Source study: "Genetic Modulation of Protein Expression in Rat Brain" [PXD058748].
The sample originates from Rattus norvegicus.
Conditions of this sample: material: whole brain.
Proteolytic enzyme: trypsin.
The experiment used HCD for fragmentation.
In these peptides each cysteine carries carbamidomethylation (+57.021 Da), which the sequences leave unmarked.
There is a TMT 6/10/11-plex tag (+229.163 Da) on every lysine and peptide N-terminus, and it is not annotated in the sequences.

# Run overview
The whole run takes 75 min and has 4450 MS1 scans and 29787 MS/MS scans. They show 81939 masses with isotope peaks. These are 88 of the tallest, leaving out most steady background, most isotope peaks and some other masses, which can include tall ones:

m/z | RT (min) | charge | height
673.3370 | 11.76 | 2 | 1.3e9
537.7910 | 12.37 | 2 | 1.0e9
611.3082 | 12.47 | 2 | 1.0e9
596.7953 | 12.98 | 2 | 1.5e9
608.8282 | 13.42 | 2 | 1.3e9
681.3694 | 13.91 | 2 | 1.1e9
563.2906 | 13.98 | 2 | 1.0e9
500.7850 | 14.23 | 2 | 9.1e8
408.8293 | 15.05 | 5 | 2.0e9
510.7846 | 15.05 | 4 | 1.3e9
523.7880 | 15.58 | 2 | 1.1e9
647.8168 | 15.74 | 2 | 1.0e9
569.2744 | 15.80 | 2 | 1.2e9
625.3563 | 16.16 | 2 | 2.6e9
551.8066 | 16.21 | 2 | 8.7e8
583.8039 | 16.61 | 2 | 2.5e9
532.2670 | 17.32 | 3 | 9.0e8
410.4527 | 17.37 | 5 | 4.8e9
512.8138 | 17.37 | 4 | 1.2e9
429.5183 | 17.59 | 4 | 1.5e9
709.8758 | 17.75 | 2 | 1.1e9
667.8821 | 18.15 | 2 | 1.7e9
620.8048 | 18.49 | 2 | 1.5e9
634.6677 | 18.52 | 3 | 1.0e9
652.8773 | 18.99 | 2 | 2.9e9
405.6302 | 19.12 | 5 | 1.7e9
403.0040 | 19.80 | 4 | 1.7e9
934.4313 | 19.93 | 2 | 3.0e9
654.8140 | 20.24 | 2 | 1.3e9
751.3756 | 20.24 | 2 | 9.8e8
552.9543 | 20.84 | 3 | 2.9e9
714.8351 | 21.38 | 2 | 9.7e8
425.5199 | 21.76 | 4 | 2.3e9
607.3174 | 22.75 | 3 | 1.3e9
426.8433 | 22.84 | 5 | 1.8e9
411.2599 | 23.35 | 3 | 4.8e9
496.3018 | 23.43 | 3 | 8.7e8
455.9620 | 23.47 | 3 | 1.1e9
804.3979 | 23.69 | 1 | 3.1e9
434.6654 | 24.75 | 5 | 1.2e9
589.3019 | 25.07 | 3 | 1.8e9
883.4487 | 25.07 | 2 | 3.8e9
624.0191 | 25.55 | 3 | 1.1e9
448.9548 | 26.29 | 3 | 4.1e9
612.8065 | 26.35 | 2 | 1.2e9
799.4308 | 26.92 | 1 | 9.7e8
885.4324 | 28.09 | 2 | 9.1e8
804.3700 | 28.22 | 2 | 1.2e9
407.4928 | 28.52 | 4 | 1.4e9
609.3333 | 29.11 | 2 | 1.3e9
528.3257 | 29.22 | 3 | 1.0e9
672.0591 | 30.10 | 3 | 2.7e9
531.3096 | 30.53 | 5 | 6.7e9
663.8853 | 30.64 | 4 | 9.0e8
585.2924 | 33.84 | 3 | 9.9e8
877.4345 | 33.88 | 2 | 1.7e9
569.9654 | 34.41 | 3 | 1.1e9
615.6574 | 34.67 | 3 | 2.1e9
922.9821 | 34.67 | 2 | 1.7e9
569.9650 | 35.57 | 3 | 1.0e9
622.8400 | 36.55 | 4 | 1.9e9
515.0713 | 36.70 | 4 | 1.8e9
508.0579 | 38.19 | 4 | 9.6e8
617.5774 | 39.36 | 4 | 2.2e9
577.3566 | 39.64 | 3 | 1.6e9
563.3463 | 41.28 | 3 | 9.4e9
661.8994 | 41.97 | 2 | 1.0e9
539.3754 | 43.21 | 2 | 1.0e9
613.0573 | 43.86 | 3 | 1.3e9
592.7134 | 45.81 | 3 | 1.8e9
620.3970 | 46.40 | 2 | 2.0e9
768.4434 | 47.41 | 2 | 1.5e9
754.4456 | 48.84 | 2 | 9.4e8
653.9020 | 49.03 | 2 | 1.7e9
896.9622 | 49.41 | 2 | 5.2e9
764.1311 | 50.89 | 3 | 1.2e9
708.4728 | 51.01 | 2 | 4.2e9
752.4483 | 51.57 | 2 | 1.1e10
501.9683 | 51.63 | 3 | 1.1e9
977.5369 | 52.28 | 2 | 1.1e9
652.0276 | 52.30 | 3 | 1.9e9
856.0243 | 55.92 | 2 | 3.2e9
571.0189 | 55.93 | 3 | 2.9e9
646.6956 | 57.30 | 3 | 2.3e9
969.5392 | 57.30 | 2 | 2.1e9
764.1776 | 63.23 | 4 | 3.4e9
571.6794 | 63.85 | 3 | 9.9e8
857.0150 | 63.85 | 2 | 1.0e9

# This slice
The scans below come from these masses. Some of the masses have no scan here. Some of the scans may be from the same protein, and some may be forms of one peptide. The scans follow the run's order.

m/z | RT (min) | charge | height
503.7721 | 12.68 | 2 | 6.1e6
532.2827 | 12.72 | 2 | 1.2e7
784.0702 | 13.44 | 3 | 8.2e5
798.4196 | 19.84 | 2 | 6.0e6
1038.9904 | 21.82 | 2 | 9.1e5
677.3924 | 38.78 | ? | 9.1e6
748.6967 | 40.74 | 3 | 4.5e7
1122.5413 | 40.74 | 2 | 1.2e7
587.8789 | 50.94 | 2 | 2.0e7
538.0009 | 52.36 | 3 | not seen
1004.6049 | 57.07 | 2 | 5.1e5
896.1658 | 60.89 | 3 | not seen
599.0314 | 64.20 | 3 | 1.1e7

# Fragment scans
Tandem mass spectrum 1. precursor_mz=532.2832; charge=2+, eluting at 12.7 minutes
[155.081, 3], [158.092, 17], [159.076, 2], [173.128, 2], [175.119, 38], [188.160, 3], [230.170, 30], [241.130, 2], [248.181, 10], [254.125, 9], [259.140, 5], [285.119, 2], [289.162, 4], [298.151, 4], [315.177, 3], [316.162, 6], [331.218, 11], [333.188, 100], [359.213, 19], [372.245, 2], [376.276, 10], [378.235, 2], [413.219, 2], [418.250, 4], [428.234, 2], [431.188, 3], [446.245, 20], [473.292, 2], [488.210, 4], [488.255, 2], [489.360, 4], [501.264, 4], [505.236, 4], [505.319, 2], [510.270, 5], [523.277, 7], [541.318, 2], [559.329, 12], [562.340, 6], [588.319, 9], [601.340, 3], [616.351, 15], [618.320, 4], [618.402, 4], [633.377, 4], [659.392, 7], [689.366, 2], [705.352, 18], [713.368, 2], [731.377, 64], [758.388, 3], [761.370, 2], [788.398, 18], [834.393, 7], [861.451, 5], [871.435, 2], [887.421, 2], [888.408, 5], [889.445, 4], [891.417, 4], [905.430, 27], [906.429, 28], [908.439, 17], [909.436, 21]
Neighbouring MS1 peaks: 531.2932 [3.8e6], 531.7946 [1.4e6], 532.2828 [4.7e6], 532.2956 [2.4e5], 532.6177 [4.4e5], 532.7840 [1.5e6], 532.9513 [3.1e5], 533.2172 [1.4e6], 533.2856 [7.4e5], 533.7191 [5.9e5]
Interpretation: ESLGDGTR
Match confidence: secure, 99%
Source protein: Centrosomal protein of 76 kDa (Cep76, A6IXV7)
Matched peaks:
158.09 → y1-NH3
159.08 → int(GT)
175.12 → y1
230.17 → whole tag
259.14 → y2-NH3
315.18 → y3-H2O
316.16 → y3-NH3
331.22 → a1
333.19 → y3
359.21 → b1
418.25 → a2
428.23 → b2-H2O
431.19 → y4-NH3
446.25 → b2
488.21 → y5-NH3
505.24 → y5
523.28 → p-H2O++
541.32 → b3-H2O
559.33 → b3
616.35 → b4
618.32 → y6
705.35 → y7
713.37 → b5-H2O
731.38 → b5
788.40 → b6
861.45 → a7
871.44 → b7-H2O
889.45 → b7

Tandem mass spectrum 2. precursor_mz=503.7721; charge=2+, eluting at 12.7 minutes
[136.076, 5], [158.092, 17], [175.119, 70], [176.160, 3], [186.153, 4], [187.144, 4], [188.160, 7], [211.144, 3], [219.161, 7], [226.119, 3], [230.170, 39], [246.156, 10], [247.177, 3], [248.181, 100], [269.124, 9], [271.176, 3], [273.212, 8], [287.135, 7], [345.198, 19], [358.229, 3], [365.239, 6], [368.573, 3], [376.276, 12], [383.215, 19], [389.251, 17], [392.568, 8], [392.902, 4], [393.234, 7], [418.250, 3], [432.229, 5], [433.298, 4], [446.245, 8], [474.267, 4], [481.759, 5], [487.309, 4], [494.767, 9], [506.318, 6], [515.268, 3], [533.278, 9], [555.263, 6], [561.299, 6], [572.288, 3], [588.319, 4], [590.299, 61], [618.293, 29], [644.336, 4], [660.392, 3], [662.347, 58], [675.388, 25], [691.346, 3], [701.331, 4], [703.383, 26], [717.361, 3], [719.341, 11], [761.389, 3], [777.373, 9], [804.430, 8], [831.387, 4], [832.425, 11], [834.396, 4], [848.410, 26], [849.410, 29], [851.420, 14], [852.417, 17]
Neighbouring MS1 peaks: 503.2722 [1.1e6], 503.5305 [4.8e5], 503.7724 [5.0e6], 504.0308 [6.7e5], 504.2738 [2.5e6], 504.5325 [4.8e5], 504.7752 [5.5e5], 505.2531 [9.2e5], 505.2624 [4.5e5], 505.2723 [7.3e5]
Interpretation: DTSGLER
Match confidence: secure, 99%
Source protein: Pinin (Pnn, D3ZAY8)
Matched peaks:
158.09 → y1-NH3
175.12 → y1
230.17 → whole tag
287.14 → y2-NH3
345.20 → b1
418.25 → a2
446.25 → b2
474.27 → y4
494.77 → p-H2O++
515.27 → b3-H2O
533.28 → b3
561.30 → y5
572.29 → b4-H2O
590.30 → b4
644.34 → y6-H2O
662.35 → y6
675.39 → a5
703.38 → b5
804.43 → a6
832.43 → b6

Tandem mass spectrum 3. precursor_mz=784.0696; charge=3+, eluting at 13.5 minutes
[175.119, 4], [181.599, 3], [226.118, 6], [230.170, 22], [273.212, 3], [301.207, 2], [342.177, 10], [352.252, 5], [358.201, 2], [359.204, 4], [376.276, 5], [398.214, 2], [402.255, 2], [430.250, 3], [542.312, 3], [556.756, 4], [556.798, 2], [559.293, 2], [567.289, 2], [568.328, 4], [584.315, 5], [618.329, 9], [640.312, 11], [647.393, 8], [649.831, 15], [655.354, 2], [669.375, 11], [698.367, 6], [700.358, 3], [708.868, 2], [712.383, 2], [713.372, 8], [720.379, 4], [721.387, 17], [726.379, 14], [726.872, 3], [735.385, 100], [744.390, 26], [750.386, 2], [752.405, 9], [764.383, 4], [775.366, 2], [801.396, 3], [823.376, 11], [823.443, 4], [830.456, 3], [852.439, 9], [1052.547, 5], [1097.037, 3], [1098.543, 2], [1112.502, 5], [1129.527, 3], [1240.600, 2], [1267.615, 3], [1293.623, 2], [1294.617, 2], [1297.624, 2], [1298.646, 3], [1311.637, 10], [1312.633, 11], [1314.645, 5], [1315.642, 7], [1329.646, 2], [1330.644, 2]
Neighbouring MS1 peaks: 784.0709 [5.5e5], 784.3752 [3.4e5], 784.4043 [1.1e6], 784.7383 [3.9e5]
Interpretation: EAERPAAGTADTQAPAPQPSR
Match confidence: secure, 99%
Source protein: Protein CUSTOS (Custos, Q5I034)
Matched peaks:
175.12 → y1
226.12 → int(PQ)
230.17 → whole tag
342.18 → y3-NH3
358.20 → b4++
359.20 → y3
398.21 → b5-NH3++
402.26 → a2
430.25 → b2
556.80 → b9++
559.29 → b3
567.29 → y5-NH3
584.32 → y5
649.83 → b11++
655.35 → y6
698.37 → b4-NH3
700.36 → b12++
735.39 → y7-NH3
752.41 → y7
764.38 → b13++
823.44 → y8
1052.55 → y10
1298.65 → b11

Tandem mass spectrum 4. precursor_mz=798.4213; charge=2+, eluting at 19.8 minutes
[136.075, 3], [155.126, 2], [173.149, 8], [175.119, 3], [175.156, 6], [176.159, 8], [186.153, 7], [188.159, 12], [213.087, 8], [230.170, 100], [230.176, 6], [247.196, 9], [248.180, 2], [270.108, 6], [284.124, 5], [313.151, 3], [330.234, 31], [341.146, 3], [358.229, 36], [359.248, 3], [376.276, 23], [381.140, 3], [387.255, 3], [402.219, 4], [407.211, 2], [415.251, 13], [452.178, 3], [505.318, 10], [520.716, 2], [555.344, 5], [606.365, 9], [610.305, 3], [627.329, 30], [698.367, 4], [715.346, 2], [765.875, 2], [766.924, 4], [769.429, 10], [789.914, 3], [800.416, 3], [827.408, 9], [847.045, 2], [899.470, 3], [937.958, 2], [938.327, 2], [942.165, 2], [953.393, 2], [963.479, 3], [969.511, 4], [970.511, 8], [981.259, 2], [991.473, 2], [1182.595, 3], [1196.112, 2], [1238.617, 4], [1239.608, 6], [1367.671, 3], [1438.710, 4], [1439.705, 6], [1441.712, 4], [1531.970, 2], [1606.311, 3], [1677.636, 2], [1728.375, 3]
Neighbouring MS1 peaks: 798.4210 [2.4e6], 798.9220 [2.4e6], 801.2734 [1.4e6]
Interpretation: QGPDAEYTEK
Match confidence: secure, 99%
Source protein: Ephrin type-B receptor 3 (Ephb3, A6JS76)
Matched peaks:
136.08 → immonium Y
213.09 → int(PD)
230.17 → whole tag
270.11 → int(GPD)
284.12 → int(PDA)
330.23 → a1
341.15 → int(GPDA)
358.23 → b1
359.25 → y1-NH3
376.28 → y1
387.26 → a2
415.25 → b2
505.32 → y2
606.37 → y3
610.31 → b4-NH3
627.33 → b4
698.37 → b5
769.43 → y4
789.91 → p-NH3++
827.41 → b6
969.51 → y6
1238.62 → y9

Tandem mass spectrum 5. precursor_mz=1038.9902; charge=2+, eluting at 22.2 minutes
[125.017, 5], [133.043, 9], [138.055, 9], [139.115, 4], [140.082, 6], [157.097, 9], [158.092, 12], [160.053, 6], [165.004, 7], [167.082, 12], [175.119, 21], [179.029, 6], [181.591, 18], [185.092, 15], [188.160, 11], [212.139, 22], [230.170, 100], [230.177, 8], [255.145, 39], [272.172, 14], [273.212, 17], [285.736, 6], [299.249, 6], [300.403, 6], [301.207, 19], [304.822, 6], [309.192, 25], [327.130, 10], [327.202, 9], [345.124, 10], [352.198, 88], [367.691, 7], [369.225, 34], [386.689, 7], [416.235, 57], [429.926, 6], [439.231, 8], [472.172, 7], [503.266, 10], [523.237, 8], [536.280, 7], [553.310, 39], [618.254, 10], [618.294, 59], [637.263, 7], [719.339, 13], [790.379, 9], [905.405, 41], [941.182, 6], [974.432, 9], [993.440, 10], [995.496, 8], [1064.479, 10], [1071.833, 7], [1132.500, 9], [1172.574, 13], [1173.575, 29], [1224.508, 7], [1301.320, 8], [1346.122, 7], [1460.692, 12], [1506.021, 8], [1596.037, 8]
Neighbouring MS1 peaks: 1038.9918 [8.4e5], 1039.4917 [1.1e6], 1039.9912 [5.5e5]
Interpretation: ADSDTADSACTTVPSPPR
Match confidence: secure, 99%
Source protein: Ephrin type-B receptor 3 (Ephb3, A6JS76)
Matched peaks:
133.04 → immonium C(cam)
157.10 → int(PS-CO)
158.09 → y1-NH3
167.08 → int(PS-H2O)
175.12 → y1
185.09 → int(PS)
230.17 → whole tag
255.15 → y2-NH3
272.17 → y2
273.21 → a1
301.21 → b1
352.20 → y3-NH3
369.23 → y3
416.24 → b2
439.23 → y4-NH3
503.27 → b3
536.28 → y5-NH3
553.31 → y5
618.29 → b4
719.34 → b5
790.38 → b6
905.41 → b7
974.43 → b8-H2O
1172.57 → y11

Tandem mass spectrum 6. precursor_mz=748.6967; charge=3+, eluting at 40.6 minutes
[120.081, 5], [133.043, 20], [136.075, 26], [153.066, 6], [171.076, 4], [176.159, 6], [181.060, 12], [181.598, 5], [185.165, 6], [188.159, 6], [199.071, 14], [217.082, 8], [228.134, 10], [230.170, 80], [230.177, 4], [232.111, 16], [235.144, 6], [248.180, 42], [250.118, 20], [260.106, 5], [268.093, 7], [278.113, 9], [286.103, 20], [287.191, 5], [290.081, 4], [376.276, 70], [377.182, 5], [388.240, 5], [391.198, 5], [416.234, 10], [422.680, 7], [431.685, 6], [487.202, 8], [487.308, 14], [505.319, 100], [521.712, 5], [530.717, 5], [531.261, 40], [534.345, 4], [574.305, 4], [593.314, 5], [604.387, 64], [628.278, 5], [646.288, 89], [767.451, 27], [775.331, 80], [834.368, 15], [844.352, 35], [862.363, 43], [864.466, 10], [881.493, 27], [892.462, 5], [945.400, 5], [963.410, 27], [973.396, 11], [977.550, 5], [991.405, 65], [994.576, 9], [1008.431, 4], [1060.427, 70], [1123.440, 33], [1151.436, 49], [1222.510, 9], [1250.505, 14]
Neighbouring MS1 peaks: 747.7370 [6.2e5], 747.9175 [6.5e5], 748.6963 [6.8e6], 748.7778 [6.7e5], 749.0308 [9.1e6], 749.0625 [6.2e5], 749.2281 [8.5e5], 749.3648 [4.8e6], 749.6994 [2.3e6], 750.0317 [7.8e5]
Interpretation: GEDDESECVINYVEK
Match confidence: secure, 99%
Source protein: Cytosolic 10-formyltetrahydrofolate dehydrogenase (Aldh1l1, P28037)
Matched peaks:
133.04 → immonium C(cam)
136.08 → immonium Y
199.07 → int(ES-H2O)
217.08 → int(ES)
228.13 → int(IN)
230.17 → whole tag
232.11 → int(CV-CO)
250.12 → int(NY-CO)
260.11 → int(CV)
278.11 → int(NY)
287.19 → b1
290.08 → int(EC)
376.28 → y1
377.18 → int(NYV)
388.24 → a2
391.20 → int(INY)
416.23 → b2
487.31 → y2-H2O
505.32 → y2
531.26 → b3
604.39 → y3
628.28 → b4-H2O
646.29 → b4
767.45 → y4
775.33 → b5
834.37 → a6
844.35 → b6-H2O
862.36 → b6
864.47 → y5-NH3
881.49 → y5
963.41 → a7
973.40 → b7-H2O
977.55 → y6-NH3
991.41 → b7
994.58 → y6
1123.44 → a8
1151.44 → b8
1222.51 → a9
1250.51 → b9

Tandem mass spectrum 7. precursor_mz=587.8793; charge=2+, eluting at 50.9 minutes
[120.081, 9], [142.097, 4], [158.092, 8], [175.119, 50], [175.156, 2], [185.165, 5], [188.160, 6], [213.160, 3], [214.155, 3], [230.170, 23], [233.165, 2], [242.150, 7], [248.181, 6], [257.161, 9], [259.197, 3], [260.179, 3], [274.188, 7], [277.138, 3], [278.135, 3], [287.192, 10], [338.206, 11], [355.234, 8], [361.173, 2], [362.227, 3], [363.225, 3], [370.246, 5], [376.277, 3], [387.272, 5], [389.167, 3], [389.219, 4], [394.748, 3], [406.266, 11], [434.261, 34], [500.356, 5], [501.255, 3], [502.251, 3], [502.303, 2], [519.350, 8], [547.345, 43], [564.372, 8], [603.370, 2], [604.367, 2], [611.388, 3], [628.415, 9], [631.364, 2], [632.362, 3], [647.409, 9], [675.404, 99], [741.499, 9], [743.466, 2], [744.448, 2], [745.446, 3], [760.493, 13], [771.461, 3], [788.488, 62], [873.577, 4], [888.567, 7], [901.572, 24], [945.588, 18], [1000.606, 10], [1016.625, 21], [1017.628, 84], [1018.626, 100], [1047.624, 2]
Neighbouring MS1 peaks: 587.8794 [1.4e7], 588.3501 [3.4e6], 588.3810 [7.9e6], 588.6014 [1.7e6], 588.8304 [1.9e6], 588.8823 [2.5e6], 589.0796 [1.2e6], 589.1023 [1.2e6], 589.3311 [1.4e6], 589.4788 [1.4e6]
Interpretation: GFIQLLVR
Match confidence: secure, 99%
Source protein: Cytosolic 10-formyltetrahydrofolate dehydrogenase (Aldh1l1, P28037)
Matched peaks:
120.08 → immonium F
158.09 → y1-NH3
175.12 → y1
185.17 → int(LV-CO)
213.16 → int(LV)
214.16 → int(IQ-CO)
230.17 → whole tag
242.15 → int(IQ)
257.16 → y2-NH3
259.20 → a1
274.19 → y2
287.19 → b1
355.23 → int(IQL)
370.25 → y3-NH3
387.27 → y3
389.22 → int(FIQ)
406.27 → a2
434.26 → b2
500.36 → y4
502.30 → int(FIQL)
519.35 → a3
547.35 → b3
611.39 → y5-NH3
628.42 → y5
647.41 → a4
675.40 → b4
741.50 → y6
760.49 → a5
771.46 → b5-NH3
788.49 → b5
873.58 → a6
888.57 → y7
901.57 → b6

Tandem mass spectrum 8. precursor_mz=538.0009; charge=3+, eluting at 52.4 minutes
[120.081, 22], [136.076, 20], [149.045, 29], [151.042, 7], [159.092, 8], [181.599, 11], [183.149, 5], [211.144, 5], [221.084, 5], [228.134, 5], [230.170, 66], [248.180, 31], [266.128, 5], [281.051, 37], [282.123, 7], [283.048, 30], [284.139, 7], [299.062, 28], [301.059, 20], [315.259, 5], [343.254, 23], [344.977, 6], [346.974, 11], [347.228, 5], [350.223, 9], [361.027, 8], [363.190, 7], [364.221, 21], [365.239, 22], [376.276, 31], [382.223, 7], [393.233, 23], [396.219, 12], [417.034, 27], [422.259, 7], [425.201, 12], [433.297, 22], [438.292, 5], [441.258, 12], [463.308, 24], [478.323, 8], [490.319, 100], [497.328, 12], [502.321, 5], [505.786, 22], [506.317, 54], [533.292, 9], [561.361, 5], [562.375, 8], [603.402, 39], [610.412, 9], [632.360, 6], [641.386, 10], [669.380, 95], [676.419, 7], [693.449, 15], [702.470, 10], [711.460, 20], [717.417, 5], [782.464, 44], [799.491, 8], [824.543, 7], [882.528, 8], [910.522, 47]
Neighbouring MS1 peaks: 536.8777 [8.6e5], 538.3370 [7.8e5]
Interpretation: YLYLQVLGGK
Match confidence: secure, 99%
Source protein: Centrosomal protein of 76 kDa (Cep76, A6IXV7)
Matched peaks:
136.08 → immonium Y
228.13 → int(QV)
230.17 → whole tag
365.24 → a1
376.28 → y1
393.23 → b1
433.30 → y2
478.32 → a2
490.32 → y3
506.32 → b2
603.40 → y4
641.39 → a3
669.38 → b3
702.47 → y5
782.46 → b4
882.53 → a5
910.52 → b5

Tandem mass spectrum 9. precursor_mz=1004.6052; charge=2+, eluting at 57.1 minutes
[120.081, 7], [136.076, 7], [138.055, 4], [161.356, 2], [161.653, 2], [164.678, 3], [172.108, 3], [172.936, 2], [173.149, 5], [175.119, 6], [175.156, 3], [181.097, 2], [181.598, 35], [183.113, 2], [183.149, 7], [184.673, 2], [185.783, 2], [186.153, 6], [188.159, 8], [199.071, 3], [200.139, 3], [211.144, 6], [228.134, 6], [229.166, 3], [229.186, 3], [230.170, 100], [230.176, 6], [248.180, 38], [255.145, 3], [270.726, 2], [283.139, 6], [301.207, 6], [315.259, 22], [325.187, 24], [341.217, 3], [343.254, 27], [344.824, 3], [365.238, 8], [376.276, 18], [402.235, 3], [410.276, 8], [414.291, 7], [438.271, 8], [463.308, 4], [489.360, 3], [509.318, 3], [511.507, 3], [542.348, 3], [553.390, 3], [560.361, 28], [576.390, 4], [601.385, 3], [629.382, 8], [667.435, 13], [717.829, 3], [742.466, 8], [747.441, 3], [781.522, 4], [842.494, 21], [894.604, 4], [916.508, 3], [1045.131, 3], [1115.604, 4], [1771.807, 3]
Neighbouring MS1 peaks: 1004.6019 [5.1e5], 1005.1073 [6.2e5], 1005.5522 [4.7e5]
Interpretation: LPLNLICLPGQPSK
Match confidence: secure, 99%
Source protein: Bardet-Biedl syndrome 9 (Bbs9, A0A1B0GWY0)
Matched peaks:
230.17 → whole tag
283.14 → int(PGQ)
315.26 → a1
325.19 → int(PLN)
341.22 → int(LNL)
343.25 → b1
376.28 → y1
438.27 → int(PLNL)
463.31 → y2
542.35 → y3-H2O
553.39 → b3
560.36 → y3
667.44 → b4
842.49 → y6
1115.60 → y8

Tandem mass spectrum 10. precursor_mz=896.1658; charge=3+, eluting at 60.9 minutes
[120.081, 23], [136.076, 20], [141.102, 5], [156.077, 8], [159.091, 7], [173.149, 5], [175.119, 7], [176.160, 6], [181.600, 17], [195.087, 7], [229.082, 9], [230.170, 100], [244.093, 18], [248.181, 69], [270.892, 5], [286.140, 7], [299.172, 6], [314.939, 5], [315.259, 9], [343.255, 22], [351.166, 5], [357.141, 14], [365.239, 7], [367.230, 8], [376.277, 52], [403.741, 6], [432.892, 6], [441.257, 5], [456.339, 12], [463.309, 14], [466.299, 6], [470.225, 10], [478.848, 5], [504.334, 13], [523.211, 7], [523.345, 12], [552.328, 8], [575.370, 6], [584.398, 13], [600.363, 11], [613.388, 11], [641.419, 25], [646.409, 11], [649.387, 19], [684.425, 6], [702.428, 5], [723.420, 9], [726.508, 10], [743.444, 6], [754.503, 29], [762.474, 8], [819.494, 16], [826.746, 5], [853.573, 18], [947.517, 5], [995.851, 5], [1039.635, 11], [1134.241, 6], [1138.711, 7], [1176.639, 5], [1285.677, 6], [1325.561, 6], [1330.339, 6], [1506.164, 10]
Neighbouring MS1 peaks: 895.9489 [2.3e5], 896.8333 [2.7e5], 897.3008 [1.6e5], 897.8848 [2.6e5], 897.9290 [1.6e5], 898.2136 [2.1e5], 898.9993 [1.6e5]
Interpretation: ILQGLVEGVTYPACHGIWSK
Match confidence: secure, 99%
Source protein: Vesicular glutamate transporter 1 (Slc17a7, Q62634) (or a close relative)
Matched peaks:
136.08 → immonium Y
159.09 → immonium W
230.17 → whole tag
286.14 → int(VEG)
299.17 → int(LQG)
315.26 → a1
343.26 → b1
376.28 → y1
456.34 → b2
463.31 → y2
523.21 → int(PACHG)
584.40 → b3
641.42 → b4
649.39 → y3
726.51 → a5
754.50 → b5
762.47 → y4
819.49 → y5
853.57 → b6
1039.64 → b8
1138.71 → b9

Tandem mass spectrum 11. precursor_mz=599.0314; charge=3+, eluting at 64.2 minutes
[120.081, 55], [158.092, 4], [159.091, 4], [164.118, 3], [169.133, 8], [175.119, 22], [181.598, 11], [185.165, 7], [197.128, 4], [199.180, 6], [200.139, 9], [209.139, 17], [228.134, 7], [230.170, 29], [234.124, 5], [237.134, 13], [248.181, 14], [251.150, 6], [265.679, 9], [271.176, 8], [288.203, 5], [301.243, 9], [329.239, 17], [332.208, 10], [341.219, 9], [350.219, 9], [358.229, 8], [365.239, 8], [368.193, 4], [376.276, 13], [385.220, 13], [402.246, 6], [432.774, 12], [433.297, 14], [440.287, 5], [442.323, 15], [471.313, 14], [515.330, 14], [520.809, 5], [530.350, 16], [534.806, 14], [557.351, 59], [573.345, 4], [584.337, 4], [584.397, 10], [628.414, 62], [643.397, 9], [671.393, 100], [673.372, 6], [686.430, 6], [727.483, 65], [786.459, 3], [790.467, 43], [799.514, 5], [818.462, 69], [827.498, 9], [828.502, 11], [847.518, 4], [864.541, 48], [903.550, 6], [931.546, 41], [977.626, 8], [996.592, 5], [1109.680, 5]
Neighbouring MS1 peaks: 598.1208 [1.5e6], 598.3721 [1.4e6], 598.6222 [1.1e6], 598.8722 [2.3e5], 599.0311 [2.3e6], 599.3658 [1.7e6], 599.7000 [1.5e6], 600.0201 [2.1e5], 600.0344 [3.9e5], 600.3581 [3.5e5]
Interpretation: VLDNFLHVLINIR
Match confidence: secure, 99%
Source protein: Protein-serine/threonine kinase (Pdk3, A6IPZ9)
Matched peaks:
120.08 → immonium F
158.09 → y1-NH3
175.12 → y1
200.14 → int(IN-CO)
209.14 → int(HV-CO)
228.13 → int(IN)
230.17 → whole tag
237.13 → int(HV)
251.15 → int(LH)
271.18 → y2-NH3
288.20 → y2
301.24 → a1
329.24 → b1
341.22 → int(LIN)
350.22 → int(LHV)
385.22 → y3-NH3
402.25 → y3
432.77 → y7++
440.29 → int(VLIN)
442.32 → b2
515.33 → y4
534.81 → b7++
557.35 → b3
584.34 → b8++
628.41 → y5
643.40 → a4
671.39 → b4
727.48 → y6
790.47 → a5
818.46 → b5
847.52 → y7-NH3
864.54 → y7
903.55 → a6
931.55 → b6
977.63 → y8

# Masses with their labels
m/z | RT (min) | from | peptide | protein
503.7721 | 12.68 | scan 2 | DTSGLER | Pnn
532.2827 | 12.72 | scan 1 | ESLGDGTR | Cep76
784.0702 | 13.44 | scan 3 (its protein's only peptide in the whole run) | EAERPAAGTADTQAPAPQPSR | Custos (rests on one peptide)
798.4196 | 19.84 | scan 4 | QGPDAEYTEK | Ephb3
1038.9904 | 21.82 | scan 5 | ADSDTADSACTTVPSPPR | Ephb3
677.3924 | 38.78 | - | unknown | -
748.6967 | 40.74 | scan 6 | GEDDESECVINYVEK | Aldh1l1
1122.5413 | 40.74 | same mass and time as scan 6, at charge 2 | GEDDESECVINYVEK | Aldh1l1
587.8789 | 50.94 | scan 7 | GFIQLLVR | Aldh1l1
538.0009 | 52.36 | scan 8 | YLYLQVLGGK | Cep76
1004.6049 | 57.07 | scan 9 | LPLNLICLPGQPSK | Bbs9
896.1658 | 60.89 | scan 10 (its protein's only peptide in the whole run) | ILQGLVEGVTYPACHGIWSK | Slc17a7 (or a close relative) (rests on one peptide)
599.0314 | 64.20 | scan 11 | VLDNFLHVLINIR | Pdk3

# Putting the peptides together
- Scans 1 and 8: 2 peptides of Centrosomal protein of 76 kDa (Cep76, A6IXV7). These scans cover residues 107-116 and 171-178 of its 659 residues.
- Scans 4 and 5: 2 peptides of Ephrin type-B receptor 3 (Ephb3, A6JS76). These scans cover residues 319-336 and 582-591 of its 1048 residues.
- Scans 6 and 7: 2 peptides of Cytosolic 10-formyltetrahydrofolate dehydrogenase (Aldh1l1, P28037). These scans cover residues 386-393 and 397-411 of its 902 residues.